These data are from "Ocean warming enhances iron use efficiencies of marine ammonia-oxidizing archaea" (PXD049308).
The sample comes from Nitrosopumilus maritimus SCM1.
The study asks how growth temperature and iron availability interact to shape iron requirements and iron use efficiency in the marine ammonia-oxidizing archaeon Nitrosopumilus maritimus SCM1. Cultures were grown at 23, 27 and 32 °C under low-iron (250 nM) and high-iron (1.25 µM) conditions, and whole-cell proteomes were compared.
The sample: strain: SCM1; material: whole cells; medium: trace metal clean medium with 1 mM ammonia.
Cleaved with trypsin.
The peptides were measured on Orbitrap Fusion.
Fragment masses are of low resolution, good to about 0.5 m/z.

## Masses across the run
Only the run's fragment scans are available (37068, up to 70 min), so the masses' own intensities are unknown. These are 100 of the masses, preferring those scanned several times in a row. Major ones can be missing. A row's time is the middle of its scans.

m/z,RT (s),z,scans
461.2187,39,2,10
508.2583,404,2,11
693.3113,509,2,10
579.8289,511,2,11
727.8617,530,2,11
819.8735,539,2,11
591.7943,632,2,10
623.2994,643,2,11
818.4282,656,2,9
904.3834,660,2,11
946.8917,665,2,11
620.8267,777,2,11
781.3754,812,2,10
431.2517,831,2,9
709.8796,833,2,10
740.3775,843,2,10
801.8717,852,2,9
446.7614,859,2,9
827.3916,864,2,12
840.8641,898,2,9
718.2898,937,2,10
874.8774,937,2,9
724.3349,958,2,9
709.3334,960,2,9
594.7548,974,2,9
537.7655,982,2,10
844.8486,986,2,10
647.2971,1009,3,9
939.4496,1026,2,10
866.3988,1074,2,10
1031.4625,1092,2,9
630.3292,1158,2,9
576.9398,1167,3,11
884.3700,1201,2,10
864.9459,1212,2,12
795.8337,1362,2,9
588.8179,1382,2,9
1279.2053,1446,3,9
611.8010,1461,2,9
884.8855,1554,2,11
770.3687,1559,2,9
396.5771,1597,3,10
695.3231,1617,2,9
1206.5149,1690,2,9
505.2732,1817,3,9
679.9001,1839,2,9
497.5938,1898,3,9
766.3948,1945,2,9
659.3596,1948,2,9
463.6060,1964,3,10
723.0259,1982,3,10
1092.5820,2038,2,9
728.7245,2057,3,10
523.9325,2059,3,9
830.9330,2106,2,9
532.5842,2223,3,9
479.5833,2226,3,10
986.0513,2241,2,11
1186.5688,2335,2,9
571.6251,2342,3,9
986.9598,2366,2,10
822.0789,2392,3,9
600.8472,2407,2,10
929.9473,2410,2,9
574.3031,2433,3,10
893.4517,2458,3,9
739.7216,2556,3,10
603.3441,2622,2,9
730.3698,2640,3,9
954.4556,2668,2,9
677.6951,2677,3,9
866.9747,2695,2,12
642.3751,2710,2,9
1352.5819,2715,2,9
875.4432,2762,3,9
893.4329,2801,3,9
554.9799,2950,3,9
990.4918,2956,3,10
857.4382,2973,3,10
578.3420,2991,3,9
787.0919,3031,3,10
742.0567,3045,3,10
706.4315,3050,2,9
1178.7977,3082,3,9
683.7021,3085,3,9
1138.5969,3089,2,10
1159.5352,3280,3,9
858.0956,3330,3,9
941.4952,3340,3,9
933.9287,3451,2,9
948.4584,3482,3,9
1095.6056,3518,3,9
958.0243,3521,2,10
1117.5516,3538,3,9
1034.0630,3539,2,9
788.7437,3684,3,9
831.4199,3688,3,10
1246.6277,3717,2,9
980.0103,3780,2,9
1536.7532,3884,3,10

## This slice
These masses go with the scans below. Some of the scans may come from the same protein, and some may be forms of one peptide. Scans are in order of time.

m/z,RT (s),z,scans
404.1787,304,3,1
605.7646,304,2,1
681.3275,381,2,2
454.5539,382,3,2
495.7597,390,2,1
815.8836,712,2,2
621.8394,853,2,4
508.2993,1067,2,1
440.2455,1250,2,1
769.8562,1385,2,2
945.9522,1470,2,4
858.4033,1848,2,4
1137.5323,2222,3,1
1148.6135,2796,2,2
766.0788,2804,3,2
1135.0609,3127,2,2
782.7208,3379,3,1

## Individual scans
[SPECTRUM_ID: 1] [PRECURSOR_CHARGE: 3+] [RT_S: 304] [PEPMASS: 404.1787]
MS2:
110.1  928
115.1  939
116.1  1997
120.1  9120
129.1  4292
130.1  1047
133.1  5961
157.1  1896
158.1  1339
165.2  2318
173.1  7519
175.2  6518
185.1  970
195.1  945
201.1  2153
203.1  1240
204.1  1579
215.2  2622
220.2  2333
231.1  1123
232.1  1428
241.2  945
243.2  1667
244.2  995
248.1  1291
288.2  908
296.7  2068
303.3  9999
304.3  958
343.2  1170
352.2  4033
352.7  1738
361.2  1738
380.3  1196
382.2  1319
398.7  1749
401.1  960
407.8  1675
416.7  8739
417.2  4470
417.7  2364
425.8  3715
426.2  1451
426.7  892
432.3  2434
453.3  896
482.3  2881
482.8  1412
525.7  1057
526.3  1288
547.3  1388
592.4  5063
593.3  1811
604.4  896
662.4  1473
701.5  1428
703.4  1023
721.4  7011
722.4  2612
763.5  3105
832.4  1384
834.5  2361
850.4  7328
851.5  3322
Plausible peptides:
#1 C(cam)SLEEC(cam)EKR: high
Source protein: Adenylyl-sulfate kinase (Nmar_0023, A9A514)
Peak labels: 303.3 = y2; 850.4 = y6; 721.4 = y5; 175.2 = y1; 133.1 = a1; 592.4 = y4; 425.8 = y6++; 851.5 = y6 isotope; 482.3 = y7++; 722.4 = y5 isotope; 432.3 = y3; 220.2 = a2; 296.7 = y4++; 593.3 = y4 isotope; 361.2 = b3 or y5++; 248.1 = b2; 343.2 = b3-H2O; 525.7 = y8++

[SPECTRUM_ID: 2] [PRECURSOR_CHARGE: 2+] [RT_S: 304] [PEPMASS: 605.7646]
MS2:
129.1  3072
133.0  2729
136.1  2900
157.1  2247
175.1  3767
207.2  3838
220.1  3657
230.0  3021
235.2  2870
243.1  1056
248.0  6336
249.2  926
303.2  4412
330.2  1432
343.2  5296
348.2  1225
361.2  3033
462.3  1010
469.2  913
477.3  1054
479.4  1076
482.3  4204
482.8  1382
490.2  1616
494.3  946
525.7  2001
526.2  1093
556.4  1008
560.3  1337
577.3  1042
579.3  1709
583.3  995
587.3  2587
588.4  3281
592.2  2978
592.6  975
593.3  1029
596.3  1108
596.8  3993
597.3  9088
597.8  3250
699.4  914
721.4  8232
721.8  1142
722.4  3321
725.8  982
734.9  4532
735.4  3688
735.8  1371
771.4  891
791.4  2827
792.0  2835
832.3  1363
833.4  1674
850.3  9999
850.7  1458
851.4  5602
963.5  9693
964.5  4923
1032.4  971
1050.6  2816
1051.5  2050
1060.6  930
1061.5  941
The same neutral mass as scan 1, at another charge and at about the same time. The peaks in common include scan 1's b2, y1, y2, y4, y5, y6, y7++ and y8++.
Plausible peptides:
#1 C(cam)SLEEC(cam)EKR: high
Source protein: Adenylyl-sulfate kinase (Nmar_0023, A9A514)
Peak labels: 850.3 = y6; 963.5 = y7; 721.4 = y5; 248.0 = b2; 343.2 = b3-H2O; 964.5 = y7 isotope; 303.2 = y2; 482.3 = y7++; 596.8 = parent-H2O++; 175.1 = y1; 220.1 = a2; 361.2 = b3; 230.0 = b2-H2O; 592.2 = y4; 1050.6 = y8; 133.0 = a1; 157.1 = y1-H2O; 1051.5 = y8 isotope; 525.7 = y8++; 833.4 = y6-NH3; 490.2 = b4; 832.3 = y6-H2O; 462.3 = a4

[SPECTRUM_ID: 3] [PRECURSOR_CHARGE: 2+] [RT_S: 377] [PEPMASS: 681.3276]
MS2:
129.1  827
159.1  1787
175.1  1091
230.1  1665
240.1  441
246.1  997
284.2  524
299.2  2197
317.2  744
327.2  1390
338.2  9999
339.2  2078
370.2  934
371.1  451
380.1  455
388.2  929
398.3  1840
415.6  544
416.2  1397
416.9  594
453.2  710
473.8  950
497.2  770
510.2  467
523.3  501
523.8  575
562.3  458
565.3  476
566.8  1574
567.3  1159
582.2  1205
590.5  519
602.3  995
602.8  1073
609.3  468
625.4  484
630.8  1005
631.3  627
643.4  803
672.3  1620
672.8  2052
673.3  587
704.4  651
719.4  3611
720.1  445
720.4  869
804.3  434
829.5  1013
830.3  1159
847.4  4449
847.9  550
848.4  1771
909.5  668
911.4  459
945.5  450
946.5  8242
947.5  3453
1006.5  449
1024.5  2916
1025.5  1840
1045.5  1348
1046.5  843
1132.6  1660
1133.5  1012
Plausible peptides:
#1 TGASVVQHEDYR: high
Source protein: PilT protein domain protein (Nmar_1054, A9A4H2)
Peak labels: 338.2 = y2; 946.5 = y7; 847.4 = y6; 719.4 = y5; 947.5 = y7 isotope; 1024.5 = b10; 299.2 = b4-H2O; 398.3 = b5-H2O; 1025.5 = b10 isotope; 159.1 = b2; 230.1 = b3; 1132.6 = y9; 672.3 = parent-H2O++; 566.8 = y9++; 416.2 = b5; 1045.5 = y8; 582.2 = y4; 830.3 = y6-NH3; 175.1 = y1; 829.5 = y6-H2O; 1133.5 = y9 isotope; 630.8 = y11++; 602.3 = y10++; 473.8 = y7++; 388.2 = a5; 1046.5 = y8 isotope; 643.4 = b7; 497.2 = b6-H2O; 317.2 = b4; 453.2 = y3; 909.5 = b9; 523.3 = y8++; 625.4 = b7-H2O; 565.3 = y4-NH3; 1006.5 = b10-H2O

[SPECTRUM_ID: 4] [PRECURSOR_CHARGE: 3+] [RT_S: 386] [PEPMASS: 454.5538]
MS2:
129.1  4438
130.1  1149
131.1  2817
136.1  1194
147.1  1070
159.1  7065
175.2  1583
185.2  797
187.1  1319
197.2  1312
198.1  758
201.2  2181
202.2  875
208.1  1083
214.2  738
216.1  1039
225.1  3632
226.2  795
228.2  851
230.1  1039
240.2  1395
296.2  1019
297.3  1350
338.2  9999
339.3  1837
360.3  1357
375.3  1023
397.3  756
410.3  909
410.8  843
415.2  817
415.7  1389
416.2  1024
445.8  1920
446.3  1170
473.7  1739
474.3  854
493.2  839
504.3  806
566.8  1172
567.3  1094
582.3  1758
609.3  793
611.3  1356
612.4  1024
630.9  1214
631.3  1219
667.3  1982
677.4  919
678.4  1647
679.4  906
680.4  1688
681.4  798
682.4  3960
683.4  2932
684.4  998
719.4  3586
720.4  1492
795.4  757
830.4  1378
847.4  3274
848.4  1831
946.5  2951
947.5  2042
The same neutral mass as scan 3, in a different charge state and at about the same time. The peaks in common include scan 3's y2, y4, y5, y6, y7, y7++, y9++ and y11++.
Plausible peptides:
#1 TGASVVQHEDYR: high
Source protein: PilT protein domain protein (Nmar_1054, A9A4H2)
Peak labels: 338.2 = y2; 159.1 = b2; 719.4 = y5; 847.4 = y6; 946.5 = y7; 131.1 = a2; 947.5 = y7 isotope; 848.4 = y6 isotope; 582.3 = y4; 473.7 = y7++; 175.2 = y1; 720.4 = y5 isotope; 830.4 = y6-NH3; 360.3 = y5++; 630.9 = y11++; 136.1 = immonium Y; 566.8 = y9++; 446.3 = b9-H2O++; 230.1 = b3; 416.2 = b5

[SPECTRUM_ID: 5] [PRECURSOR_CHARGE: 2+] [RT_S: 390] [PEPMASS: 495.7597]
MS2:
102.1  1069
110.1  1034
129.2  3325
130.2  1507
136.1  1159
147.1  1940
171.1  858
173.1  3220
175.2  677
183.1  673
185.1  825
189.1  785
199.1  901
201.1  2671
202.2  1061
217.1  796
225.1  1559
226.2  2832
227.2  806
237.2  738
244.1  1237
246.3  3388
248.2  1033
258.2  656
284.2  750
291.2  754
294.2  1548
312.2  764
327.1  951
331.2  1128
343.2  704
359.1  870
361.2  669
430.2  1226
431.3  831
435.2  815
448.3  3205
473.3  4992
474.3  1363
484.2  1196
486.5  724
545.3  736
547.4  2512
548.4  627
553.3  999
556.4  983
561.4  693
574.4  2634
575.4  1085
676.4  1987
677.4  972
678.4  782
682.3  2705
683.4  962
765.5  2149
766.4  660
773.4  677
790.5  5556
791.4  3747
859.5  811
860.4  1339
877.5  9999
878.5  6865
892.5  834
Plausible peptides:
#1 ISNEVSDVK: high
Source protein: Uncharacterized protein (Nmar_1778, A9A3X4)
Peak labels: 877.5 = y8; 878.5 = y8 isotope; 790.5 = y7; 246.3 = y2; 129.2 = y1-H2O; 173.1 = a2; 448.3 = y4; 201.1 = b2; 547.4 = y5; 676.4 = y6; 147.1 = y1; 860.4 = y8-NH3; 677.4 = y6 isotope; 859.5 = y8-H2O; 343.2 = y3-H2O; 773.4 = y7-NH3; 183.1 = b2-H2O; 361.2 = y3; 548.4 = y5 isotope

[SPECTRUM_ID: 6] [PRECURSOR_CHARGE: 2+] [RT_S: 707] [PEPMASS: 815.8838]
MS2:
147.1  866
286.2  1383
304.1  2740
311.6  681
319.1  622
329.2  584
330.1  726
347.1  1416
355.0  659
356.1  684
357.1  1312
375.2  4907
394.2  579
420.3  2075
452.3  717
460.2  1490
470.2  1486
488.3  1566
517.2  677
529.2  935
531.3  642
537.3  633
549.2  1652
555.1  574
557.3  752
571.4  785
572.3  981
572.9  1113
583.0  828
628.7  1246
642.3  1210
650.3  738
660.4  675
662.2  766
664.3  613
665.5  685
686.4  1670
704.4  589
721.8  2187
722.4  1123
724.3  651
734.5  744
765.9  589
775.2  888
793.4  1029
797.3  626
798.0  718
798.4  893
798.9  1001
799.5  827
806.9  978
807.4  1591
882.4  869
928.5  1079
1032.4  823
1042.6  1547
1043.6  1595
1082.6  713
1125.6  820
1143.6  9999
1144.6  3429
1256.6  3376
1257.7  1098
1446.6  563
Plausible peptides:
#1 TSDAITNEIHETGDK: high
Source protein: Uncharacterized protein (Nmar_1778, A9A3X4)
Peak labels: 1143.6 = y10; 375.2 = b4; 1144.6 = y10 isotope; 1256.6 = y11; 304.1 = b3; 721.8 = y13++; 420.3 = y4; 686.4 = y6; 549.2 = y5; 488.3 = b5; 1042.6 = y9; 460.2 = a5; 470.2 = b5-H2O; 286.2 = b3-H2O; 357.1 = b4-H2O; 1257.7 = y11 isotope; 928.5 = y8; 572.3 = y10++ or b6-NH3; 806.9 = parent-H2O++; 147.1 = y1; 799.5 = y7; 1125.6 = y10-H2O; 571.4 = b6-H2O; 1082.6 = b10; 531.3 = y5-H2O; 319.1 = y3; 664.3 = y12++

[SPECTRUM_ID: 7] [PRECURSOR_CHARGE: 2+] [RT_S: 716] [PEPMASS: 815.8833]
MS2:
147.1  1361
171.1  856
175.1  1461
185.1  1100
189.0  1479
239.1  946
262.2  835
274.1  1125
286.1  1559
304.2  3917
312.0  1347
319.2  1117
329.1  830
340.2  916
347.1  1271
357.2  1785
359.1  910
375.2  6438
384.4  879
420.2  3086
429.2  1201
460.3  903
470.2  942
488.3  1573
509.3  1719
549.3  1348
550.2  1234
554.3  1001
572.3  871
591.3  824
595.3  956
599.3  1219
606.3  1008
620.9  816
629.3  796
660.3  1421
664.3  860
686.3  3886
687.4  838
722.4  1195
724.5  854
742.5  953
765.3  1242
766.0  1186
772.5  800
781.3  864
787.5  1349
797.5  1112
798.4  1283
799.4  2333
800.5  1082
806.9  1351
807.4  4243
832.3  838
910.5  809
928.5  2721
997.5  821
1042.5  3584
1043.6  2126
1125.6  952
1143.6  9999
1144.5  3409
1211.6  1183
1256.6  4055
Same precursor as scan 6 and at about the same time. The peaks in common include scan 6's y4, y5, y6, y7, y8, y9, y10 and y11.
Plausible peptides:
#1 TSDAITNEIHETGDK: high
Source protein: Uncharacterized protein (Nmar_1778, A9A3X4)
Peak labels: 1143.6 = y10; 375.2 = b4; 1256.6 = y11; 304.2 = b3; 686.3 = y6; 1042.5 = y9; 1144.5 = y10 isotope; 420.2 = y4; 928.5 = y8; 799.4 = y7; 1043.6 = y9 isotope; 357.2 = b4-H2O; 488.3 = b5; 286.1 = b3-H2O; 189.0 = b2; 147.1 = y1; 806.9 = parent-H2O++; 549.3 = y5; 347.1 = a4; 1211.6 = b11; 319.2 = y3; 800.5 = y7 isotope; 1125.6 = y10-H2O; 470.2 = b5-H2O; 460.3 = a5; 572.3 = y10++ or b6-NH3; 171.1 = b2-H2O; 687.4 = y6 isotope; 832.3 = b8; 262.2 = y2; 910.5 = y8-H2O

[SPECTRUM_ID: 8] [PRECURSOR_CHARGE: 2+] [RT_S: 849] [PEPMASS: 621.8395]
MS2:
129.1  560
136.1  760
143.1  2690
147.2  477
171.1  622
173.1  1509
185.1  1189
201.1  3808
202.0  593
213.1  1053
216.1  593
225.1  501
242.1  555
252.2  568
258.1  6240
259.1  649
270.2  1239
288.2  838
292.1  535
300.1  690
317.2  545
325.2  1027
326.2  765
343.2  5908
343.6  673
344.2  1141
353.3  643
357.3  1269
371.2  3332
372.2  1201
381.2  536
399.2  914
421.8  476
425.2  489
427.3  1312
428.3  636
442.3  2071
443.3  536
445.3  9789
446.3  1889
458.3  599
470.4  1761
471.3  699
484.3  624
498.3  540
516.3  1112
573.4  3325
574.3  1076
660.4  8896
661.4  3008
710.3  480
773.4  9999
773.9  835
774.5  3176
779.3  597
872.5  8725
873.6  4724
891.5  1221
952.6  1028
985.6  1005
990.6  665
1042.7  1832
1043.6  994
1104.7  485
Plausible peptides:
#1 AEGIVISGAPGSGK: high
Source protein: PilT protein domain protein (Nmar_1054, A9A4H2)
Peak labels: 773.4 = y9; 445.3 = y5; 660.4 = y8; 872.5 = y10; 258.1 = b3; 343.2 = a4; 873.6 = y10 isotope; 201.1 = b2; 371.2 = b4; 573.4 = y7; 661.4 = y8 isotope; 442.3 = a5; 446.3 = y5 isotope; 1042.7 = y12; 470.4 = b5; 173.1 = a2; 427.3 = y5-H2O; 372.2 = b4 isotope; 516.3 = y6; 574.3 = y7 isotope; 952.6 = b11; 985.6 = y11; 1043.6 = y12 isotope; 471.3 = b5 isotope; 353.3 = b4-H2O; 484.3 = y11-H2O++; 129.1 = y1-H2O; 498.3 = y6-H2O; 147.2 = y1

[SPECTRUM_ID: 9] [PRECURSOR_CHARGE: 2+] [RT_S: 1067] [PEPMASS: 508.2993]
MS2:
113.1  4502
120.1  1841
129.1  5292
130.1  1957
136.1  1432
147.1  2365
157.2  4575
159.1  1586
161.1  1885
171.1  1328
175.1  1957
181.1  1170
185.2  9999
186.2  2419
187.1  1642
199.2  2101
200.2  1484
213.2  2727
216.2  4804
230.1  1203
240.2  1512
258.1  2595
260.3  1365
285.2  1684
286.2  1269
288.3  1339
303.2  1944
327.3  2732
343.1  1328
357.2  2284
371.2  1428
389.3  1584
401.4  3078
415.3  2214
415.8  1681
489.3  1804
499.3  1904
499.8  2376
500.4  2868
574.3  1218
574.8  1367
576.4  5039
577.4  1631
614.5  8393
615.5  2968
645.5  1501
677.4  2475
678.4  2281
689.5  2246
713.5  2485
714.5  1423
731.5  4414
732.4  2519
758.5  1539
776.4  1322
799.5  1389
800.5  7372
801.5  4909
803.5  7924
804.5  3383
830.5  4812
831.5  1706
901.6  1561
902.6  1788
Plausible peptides:
#1 TNSVNVILR: high
Source protein: Uncharacterized protein (Nmar_1778, A9A3X4)
Peak labels: 614.5 = y5; 800.5 = y7; 801.5 = y7 isotope; 216.2 = b2; 157.2 = y1-H2O; 401.4 = y3; 615.5 = y5 isotope; 500.4 = y4; 713.5 = y6; 199.2 = b2-NH3; 175.1 = y1; 303.2 = b3; 285.2 = b3-H2O; 714.5 = y6 isotope; 288.3 = y2

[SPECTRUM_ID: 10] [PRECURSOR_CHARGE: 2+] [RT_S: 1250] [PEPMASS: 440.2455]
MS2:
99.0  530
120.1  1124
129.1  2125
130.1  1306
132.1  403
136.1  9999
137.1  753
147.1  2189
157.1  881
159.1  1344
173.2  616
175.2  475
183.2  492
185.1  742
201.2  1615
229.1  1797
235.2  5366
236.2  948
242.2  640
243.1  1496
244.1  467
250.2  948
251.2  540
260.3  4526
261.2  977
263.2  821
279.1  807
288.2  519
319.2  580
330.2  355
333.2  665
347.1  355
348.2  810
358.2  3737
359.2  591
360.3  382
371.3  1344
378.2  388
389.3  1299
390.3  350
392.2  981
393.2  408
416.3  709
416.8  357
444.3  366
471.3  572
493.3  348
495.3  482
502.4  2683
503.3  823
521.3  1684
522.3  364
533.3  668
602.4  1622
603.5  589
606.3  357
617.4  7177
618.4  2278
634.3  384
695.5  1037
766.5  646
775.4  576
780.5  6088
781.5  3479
Plausible peptides:
#1 VYDLELK: high
Source protein: PilT protein domain protein (Nmar_1054, A9A4H2)
Peak labels: 136.1 = immonium Y; 617.4 = y5; 780.5 = y6; 235.2 = a2; 260.3 = y2; 781.5 = y6 isotope; 502.4 = y4; 618.4 = y5 isotope; 147.1 = y1; 129.1 = y1-H2O; 602.4 = b5-H2O; 371.3 = y3-H2O; 389.3 = y3; 503.3 = y4 isotope; 263.2 = b2; 603.5 = b5-H2O isotope; 378.2 = b3; 390.3 = y3 isotope

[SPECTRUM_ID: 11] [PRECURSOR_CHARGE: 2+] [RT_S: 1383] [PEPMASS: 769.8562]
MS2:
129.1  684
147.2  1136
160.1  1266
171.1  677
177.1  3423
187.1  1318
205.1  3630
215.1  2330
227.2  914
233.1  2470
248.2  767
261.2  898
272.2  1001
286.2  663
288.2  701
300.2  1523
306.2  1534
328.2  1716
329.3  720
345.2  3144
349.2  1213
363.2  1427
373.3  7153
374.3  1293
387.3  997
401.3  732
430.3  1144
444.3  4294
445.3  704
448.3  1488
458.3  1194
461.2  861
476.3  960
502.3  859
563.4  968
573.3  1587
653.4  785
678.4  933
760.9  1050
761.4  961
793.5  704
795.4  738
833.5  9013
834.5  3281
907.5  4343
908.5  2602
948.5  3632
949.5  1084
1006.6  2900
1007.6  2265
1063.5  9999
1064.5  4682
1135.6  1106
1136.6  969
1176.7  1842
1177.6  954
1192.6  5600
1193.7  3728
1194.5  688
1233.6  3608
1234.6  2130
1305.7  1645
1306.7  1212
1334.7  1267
Plausible peptides:
#1 GFTGIDDPYEAPEK: high
Source protein: Adenylyl-sulfate kinase (Nmar_0023, A9A514)
Peak labels: 1063.5 = y9; 833.5 = y7; 373.3 = y3; 1064.5 = y9 isotope; 444.3 = y4; 948.5 = y8; 205.1 = b2; 1233.6 = y11; 177.1 = a2; 834.5 = y7 isotope; 345.2 = b4-H2O; 1234.6 = y11 isotope; 1176.7 = y10; 573.3 = y5 or b6-H2O; 306.2 = b3; 448.3 = a5; 363.2 = b4; 187.1 = b2-H2O; 374.3 = y3 isotope; 1334.7 = y12; 458.3 = b5-H2O; 147.2 = y1; 949.5 = y8 isotope; 760.9 = parent-H2O++; 563.4 = a6; 476.3 = b5; 1177.6 = y10 isotope; 678.4 = a7; 445.3 = y4 isotope; 288.2 = b3-H2O; 129.1 = y1-H2O

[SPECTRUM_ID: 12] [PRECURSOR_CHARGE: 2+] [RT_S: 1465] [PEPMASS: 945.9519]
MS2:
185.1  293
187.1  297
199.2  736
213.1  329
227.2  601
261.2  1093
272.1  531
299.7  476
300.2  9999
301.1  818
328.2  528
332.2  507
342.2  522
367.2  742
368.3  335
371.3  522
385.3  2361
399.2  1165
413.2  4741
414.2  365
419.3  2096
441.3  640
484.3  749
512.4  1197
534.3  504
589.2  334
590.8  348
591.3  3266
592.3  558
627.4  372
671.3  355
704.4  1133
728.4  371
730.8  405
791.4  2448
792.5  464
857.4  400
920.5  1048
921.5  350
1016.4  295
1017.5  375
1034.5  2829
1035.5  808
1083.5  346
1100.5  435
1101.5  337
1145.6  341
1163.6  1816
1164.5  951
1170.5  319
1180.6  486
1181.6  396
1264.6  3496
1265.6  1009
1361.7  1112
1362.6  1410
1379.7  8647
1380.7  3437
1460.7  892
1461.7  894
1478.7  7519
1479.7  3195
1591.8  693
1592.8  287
Plausible peptides:
#1 ADLIVDTENESLGDSANK: high
Source protein: Adenylyl-sulfate kinase (Nmar_0023, A9A514)
Peak labels: 300.2 = b3; 1379.7 = y13; 1478.7 = y14; 413.2 = b4; 1264.6 = y12; 1380.7 = y13 isotope; 591.3 = y6; 1479.7 = y14 isotope; 1034.5 = y10; 791.4 = y8; 385.3 = a4; 419.3 = y4; 1163.6 = y11; 1362.6 = y13-NH3; 512.4 = b5; 704.4 = y7; 1361.7 = y13-H2O; 261.2 = y2; 920.5 = y9; 1265.6 = y12 isotope; 1164.5 = y11 isotope; 1461.7 = y14-NH3; 1460.7 = y14-H2O; 1035.5 = y10 isotope; 484.3 = a5; 1591.8 = y15; 592.3 = y6 isotope; 272.1 = a3; 332.2 = y3; 534.3 = y5; 792.5 = y8 isotope; 1100.5 = b10; 730.8 = y14-H2O++; 857.4 = b8; 1017.5 = y10-NH3; 627.4 = b6; 728.4 = b7; 414.2 = b4 isotope; 921.5 = y9 isotope; 1083.5 = b10-NH3; 1145.6 = y11-H2O; 1101.5 = b10 isotope; 1170.5 = b11-NH3; 187.1 = b2; 1016.4 = y10-H2O; 1592.8 = y15 isotope

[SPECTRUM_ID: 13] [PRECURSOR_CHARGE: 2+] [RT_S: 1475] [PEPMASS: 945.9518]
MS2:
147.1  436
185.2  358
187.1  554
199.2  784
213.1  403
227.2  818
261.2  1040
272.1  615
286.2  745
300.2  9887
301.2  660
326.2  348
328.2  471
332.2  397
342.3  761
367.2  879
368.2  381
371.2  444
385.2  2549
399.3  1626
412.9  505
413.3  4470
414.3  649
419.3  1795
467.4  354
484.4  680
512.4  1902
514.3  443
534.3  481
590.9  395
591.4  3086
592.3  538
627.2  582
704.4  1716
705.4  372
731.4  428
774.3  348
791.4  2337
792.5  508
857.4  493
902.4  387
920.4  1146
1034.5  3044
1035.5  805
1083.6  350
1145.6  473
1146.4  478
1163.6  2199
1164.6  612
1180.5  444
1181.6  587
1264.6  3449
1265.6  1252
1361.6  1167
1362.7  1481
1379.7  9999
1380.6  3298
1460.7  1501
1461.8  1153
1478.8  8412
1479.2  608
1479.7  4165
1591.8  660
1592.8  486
Same precursor as scan 12 and at about the same time. Recurring here: scan 12's y8, y9, y10, y11, y12, y13, y14 and y15.
Plausible peptides:
#1 ADLIVDTENESLGDSANK: high
Source protein: Adenylyl-sulfate kinase (Nmar_0023, A9A514)
Peak labels: 1379.7 = y13; 300.2 = b3; 1478.8 = y14; 413.3 = b4; 1264.6 = y12; 1380.6 = y13 isotope; 591.4 = y6; 1034.5 = y10; 385.2 = a4; 791.4 = y8; 1163.6 = y11; 512.4 = b5; 419.3 = y4; 704.4 = y7; 1460.7 = y14-H2O; 1362.7 = y13-NH3; 1265.6 = y12 isotope; 1361.6 = y13-H2O; 1461.8 = y14-H2O isotope; 920.4 = y9; 261.2 = y2; 1035.5 = y10 isotope; 484.4 = a5; 1591.8 = y15; 414.3 = b4 isotope; 272.1 = a3; 1164.6 = y11 isotope; 627.2 = b6; 187.1 = b2; 592.3 = y6 isotope; 792.5 = y8 isotope; 857.4 = b8; 1592.8 = y15 isotope; 534.3 = y5; 1145.6 = y11-H2O; 147.1 = y1; 332.2 = y3; 902.4 = y9-H2O; 705.4 = y7 isotope; 1083.6 = b10-NH3

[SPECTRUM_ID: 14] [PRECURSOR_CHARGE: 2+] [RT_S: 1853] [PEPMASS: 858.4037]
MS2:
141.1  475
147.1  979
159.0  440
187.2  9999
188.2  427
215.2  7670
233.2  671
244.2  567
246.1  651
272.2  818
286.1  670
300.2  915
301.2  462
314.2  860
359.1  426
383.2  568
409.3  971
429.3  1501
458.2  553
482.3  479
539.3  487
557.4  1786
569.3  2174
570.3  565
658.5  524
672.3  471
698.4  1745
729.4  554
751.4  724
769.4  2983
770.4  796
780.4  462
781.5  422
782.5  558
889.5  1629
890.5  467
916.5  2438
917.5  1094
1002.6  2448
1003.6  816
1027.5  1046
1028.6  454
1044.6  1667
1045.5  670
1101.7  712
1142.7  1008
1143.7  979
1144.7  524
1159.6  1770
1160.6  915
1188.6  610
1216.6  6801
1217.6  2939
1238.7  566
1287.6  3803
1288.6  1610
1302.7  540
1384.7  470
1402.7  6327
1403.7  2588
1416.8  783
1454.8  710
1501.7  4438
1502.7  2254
Plausible peptides:
#1 TIVDAGDQFAEC(cam)YVK: high
Source protein: Adenylyl-sulfate kinase (Nmar_0023, A9A514)
Peak labels: 187.2 = a2; 215.2 = b2; 1216.6 = y10; 1402.7 = y12; 1501.7 = y13; 1287.6 = y11; 769.4 = y6; 1217.6 = y10 isotope; 1403.7 = y12 isotope; 916.5 = y7; 1502.7 = y13 isotope; 569.3 = y4; 557.4 = b6; 1159.6 = y9; 698.4 = y5; 1044.6 = y8; 1288.6 = y11 isotope; 429.3 = b4; 917.5 = y7 isotope; 1027.5 = y8-NH3; 147.1 = y1; 409.3 = y3; 1160.6 = y9 isotope; 314.2 = b3; 770.4 = y6 isotope; 286.1 = a3; 1045.5 = y8 isotope; 246.1 = y2; 570.3 = y4 isotope; 782.5 = b8-H2O; 539.3 = b6-H2O; 482.3 = b5-H2O; 672.3 = b7; 1384.7 = y12-H2O; 1028.6 = y8-NH3 isotope

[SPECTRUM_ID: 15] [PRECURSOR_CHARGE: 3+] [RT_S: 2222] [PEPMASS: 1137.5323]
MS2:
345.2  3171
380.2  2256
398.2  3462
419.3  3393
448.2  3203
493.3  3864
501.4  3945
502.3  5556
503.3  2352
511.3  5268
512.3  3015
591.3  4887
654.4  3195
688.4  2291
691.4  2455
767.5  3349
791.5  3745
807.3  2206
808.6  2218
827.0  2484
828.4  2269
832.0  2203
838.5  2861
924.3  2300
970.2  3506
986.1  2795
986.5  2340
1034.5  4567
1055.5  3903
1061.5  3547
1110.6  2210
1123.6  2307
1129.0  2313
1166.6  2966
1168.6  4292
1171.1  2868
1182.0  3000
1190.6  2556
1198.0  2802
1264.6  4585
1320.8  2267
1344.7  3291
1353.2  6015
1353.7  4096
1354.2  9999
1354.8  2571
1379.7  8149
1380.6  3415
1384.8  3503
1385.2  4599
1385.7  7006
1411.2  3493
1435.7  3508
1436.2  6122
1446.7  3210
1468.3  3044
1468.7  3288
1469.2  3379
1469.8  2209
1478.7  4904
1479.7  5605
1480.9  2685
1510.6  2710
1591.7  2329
Relative to scan 12, the neutral mass is about 1519.69 Da heavier. Recurring here: that scan's y4, y8, y10, y12, y13 and y14.
Plausible peptides:
#1 GFTGIDDPYEAPEKADLIVDTENESLGDSANK: fairly high
Source protein: Adenylyl-sulfate kinase (Nmar_0023, A9A514)
Peak labels: 1354.2 = b25++; 1379.7 = y13; 1353.2 = y25++; 1479.7 = y14 isotope; 1478.7 = y14; 591.3 = y6 or b6; 1264.6 = y12; 1034.5 = y10; 791.5 = y8; 1380.6 = y13 isotope; 419.3 = y4; 345.2 = b4-H2O; 1468.3 = y27++; 1166.6 = b11; 1591.7 = y15 or b15; 688.4 = b7-H2O

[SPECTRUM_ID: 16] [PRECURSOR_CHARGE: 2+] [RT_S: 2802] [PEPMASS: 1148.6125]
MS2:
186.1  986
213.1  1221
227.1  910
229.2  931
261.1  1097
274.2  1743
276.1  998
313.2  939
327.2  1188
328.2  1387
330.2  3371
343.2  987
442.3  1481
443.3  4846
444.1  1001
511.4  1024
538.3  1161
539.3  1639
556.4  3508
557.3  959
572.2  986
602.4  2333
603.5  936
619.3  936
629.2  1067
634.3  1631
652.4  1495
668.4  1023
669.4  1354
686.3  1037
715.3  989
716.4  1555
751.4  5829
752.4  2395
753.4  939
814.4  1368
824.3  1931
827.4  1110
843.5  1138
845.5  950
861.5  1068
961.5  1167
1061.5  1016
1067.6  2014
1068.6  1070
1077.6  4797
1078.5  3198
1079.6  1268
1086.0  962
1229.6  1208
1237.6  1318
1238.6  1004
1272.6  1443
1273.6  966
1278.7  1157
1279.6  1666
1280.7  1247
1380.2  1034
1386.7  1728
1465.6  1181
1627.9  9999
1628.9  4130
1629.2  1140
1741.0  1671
Plausible peptides:
#1 NSQIIIPQAVLDELQSQASNK: fairly high
Source protein: PilT protein domain protein (Nmar_1054, A9A4H2)
Peak labels: 1627.9 = y15; 443.3 = b4; 1628.9 = y15 isotope; 556.4 = b5; 330.2 = b3; 1741.0 = y16; 539.3 = b5-NH3; 634.3 = y6; 652.4 = b6-NH3; 814.4 = y15++; 669.4 = b6; 538.3 = b5-H2O; 261.1 = y2; 444.1 = b4 isotope; 557.3 = b5 isotope; 313.2 = b3-NH3

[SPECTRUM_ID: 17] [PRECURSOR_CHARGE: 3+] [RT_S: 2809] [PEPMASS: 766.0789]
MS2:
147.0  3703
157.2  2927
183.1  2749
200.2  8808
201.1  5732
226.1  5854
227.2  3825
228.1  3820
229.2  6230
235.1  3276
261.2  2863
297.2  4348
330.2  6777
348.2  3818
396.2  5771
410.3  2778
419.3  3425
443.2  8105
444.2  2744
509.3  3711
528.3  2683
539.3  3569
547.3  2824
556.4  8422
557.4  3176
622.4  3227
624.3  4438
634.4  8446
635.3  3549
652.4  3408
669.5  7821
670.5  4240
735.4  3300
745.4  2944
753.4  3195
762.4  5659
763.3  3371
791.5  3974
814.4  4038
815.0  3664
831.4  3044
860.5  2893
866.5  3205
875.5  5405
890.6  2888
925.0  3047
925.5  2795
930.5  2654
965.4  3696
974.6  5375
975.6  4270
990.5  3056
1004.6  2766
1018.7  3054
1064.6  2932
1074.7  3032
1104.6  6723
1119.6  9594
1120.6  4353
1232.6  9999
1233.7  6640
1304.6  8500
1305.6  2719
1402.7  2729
Same neutral mass as scan 16, at another charge and at about the same time. Shared peaks include scan 16's b3, b4, b5, b6, y2, y6 and y15++.
Plausible peptides:
#1 NSQIIIPQAVLDELQSQASNK: high
Source protein: PilT protein domain protein (Nmar_1054, A9A4H2)
Peak labels: 1232.6 = y11; 1119.6 = y10; 634.4 = y6; 556.4 = b5; 443.2 = b4; 669.5 = b6; 330.2 = b3; 1233.7 = y11 isotope; 762.4 = y7; 875.5 = y8; 1120.6 = y10 isotope; 670.5 = b6 isotope; 814.4 = y15++; 348.2 = y3; 147.0 = y1; 539.3 = b5-NH3; 635.3 = y6 isotope; 419.3 = y4; 763.3 = y7 isotope; 557.4 = b5 isotope; 1018.7 = b19++; 745.4 = y7-NH3; 1064.6 = b10; 261.2 = y2; 547.3 = y5; 1004.6 = y9; 444.2 = b4 isotope; 1402.7 = y13; 528.3 = a5; 930.5 = b17-H2O++

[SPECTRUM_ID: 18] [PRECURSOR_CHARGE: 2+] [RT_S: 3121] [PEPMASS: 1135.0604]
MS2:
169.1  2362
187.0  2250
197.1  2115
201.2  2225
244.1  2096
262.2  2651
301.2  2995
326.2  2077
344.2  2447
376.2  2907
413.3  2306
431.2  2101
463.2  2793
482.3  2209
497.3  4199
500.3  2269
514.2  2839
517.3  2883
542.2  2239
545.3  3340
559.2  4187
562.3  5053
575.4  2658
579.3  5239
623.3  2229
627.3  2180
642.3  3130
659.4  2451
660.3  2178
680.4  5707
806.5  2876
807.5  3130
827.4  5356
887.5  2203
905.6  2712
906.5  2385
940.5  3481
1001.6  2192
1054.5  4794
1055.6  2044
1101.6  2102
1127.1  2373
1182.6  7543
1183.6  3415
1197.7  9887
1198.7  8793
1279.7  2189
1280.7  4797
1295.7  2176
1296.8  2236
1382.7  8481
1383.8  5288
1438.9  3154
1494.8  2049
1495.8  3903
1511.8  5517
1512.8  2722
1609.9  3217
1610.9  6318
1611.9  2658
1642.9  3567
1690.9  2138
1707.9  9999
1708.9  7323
Plausible peptides:
#1 VSNFNPVESIQNLFTGSSSNK: high
Source protein: Uncharacterized protein (Nmar_1778, A9A3X4)
Peak labels: 1707.9 = y16; 1197.7 = b11-H2O; 1198.7 = b11-H2O isotope; 1382.7 = y13; 1182.6 = y11; 1708.9 = y16 isotope; 1610.9 = y15; 680.4 = y7; 1511.8 = y14; 827.4 = y8; 1383.8 = y13 isotope; 579.3 = y6; 562.3 = b5; 1054.5 = y10; 940.5 = y9; 1183.6 = y11 isotope; 545.3 = b5-NH3; 642.3 = b6-NH3; 301.2 = b3; 1512.8 = y14 isotope; 1611.9 = y15 isotope; 659.4 = b6; 169.1 = b2-H2O; 187.0 = b2; 887.5 = b8; 1295.7 = y12; 1690.9 = b15; 431.2 = b4-NH3; 244.1 = y2-NH3; 1494.8 = y14-NH3; 1055.6 = y10 isotope

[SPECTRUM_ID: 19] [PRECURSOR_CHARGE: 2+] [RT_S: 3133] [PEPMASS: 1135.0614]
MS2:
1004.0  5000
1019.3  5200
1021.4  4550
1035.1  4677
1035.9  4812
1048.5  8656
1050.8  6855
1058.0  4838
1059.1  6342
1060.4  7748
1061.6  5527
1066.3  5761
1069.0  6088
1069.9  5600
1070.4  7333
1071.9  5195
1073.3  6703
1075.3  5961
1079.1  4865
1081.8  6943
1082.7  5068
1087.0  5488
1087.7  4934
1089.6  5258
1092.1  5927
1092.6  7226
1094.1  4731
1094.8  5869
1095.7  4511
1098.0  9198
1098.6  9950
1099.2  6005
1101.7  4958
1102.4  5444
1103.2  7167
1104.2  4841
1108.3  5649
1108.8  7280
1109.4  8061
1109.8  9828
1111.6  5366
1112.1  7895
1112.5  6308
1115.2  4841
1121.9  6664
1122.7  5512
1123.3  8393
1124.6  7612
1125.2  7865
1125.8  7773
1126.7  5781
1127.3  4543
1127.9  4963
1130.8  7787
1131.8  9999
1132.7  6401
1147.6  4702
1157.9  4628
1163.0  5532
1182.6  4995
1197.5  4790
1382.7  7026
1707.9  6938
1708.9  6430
The same precursor as scan 18 and at about the same time. Recurring here: that scan's y11, y13 and y16.
Plausible peptides:
#1 VSNFNPVESIQNLFTGSSSNK: low
Source protein: Uncharacterized protein (Nmar_1778, A9A3X4), if the peptide is right
Peak labels: 1382.7 = y13; 1707.9 = y16; 1708.9 = y16 isotope; 1182.6 = y11; 1087.7 = b10

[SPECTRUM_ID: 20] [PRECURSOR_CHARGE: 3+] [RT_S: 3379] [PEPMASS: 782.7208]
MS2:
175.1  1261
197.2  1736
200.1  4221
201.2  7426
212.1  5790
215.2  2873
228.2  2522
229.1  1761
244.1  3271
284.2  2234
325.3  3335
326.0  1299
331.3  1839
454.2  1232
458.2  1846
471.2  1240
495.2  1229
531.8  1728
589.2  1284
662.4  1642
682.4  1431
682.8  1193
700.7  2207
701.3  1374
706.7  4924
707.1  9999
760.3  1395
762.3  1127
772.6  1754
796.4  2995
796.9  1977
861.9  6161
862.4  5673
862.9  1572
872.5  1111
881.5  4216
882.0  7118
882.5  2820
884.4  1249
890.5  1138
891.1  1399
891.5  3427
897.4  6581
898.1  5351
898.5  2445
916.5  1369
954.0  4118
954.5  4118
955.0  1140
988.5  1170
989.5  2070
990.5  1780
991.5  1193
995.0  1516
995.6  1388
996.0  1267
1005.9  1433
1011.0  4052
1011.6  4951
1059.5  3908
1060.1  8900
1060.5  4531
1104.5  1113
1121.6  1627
Plausible peptides:
#1 DIPNLAMLDGDELREWFSPK: high
Source protein: Adenylyl-sulfate kinase (Nmar_0023, A9A514)
Peak labels: 707.1 = y18+++; 201.2 = a2; 897.4 = y15++; 861.9 = y14++; 954.0 = y16++; 1011.0 = y17++; 1059.5 = y18++; 244.1 = y2; 796.4 = y13++; 331.3 = y3; 682.4 = y11++

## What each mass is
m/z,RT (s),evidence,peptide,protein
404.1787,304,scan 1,C(cam)SLEEC(cam)EKR,Adenylyl-sulfate kinase (A9A514)
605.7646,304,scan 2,C(cam)SLEEC(cam)EKR,Adenylyl-sulfate kinase (A9A514)
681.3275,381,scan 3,TGASVVQHEDYR,PilT protein domain protein (A9A4H2)
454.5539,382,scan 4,TGASVVQHEDYR,PilT protein domain protein (A9A4H2)
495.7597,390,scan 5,ISNEVSDVK,Uncharacterized protein (A9A3X4)
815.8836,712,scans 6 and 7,TSDAITNEIHETGDK,Uncharacterized protein (A9A3X4)
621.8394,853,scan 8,AEGIVISGAPGSGK,PilT protein domain protein (A9A4H2)
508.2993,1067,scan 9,TNSVNVILR,Uncharacterized protein (A9A3X4)
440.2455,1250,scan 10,VYDLELK,PilT protein domain protein (A9A4H2)
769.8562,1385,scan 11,GFTGIDDPYEAPEK,Adenylyl-sulfate kinase (A9A514)
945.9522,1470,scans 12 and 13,ADLIVDTENESLGDSANK,Adenylyl-sulfate kinase (A9A514)
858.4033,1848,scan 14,TIVDAGDQFAEC(cam)YVK,Adenylyl-sulfate kinase (A9A514)
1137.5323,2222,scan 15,GFTGIDDPYEAPEKADLIVDTENESLGDSANK,Adenylyl-sulfate kinase (A9A514)
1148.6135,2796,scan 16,NSQIIIPQAVLDELQSQASNK,PilT protein domain protein (A9A4H2)
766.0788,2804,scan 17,NSQIIIPQAVLDELQSQASNK,PilT protein domain protein (A9A4H2)
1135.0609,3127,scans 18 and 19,VSNFNPVESIQNLFTGSSSNK,Uncharacterized protein (A9A3X4)
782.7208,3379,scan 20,DIPNLAMLDGDELREWFSPK,Adenylyl-sulfate kinase (A9A514)

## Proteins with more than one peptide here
- Scans 1, 2, 11, 12, 13, 14, 15 and 20: 6 peptides of Adenylyl-sulfate kinase (Nmar_0023, A9A514). These scans cover residues 34-53, 98-121 and 137-168 of its 179 residues.
- Scans 3, 4, 8, 10, 16 and 17: 4 peptides of PilT protein domain protein (Nmar_1054, A9A4H2). These scans cover residues 27-47, 207-218, 260-273 and 398-404 of its 605 residues.
- Scans 5, 6, 7, 9 and 18: 4 peptides of Uncharacterized protein (Nmar_1778, A9A3X4). These scans cover residues 68-91, 102-122 and 176-184 of its 246 residues. Scan 19 may belong here too.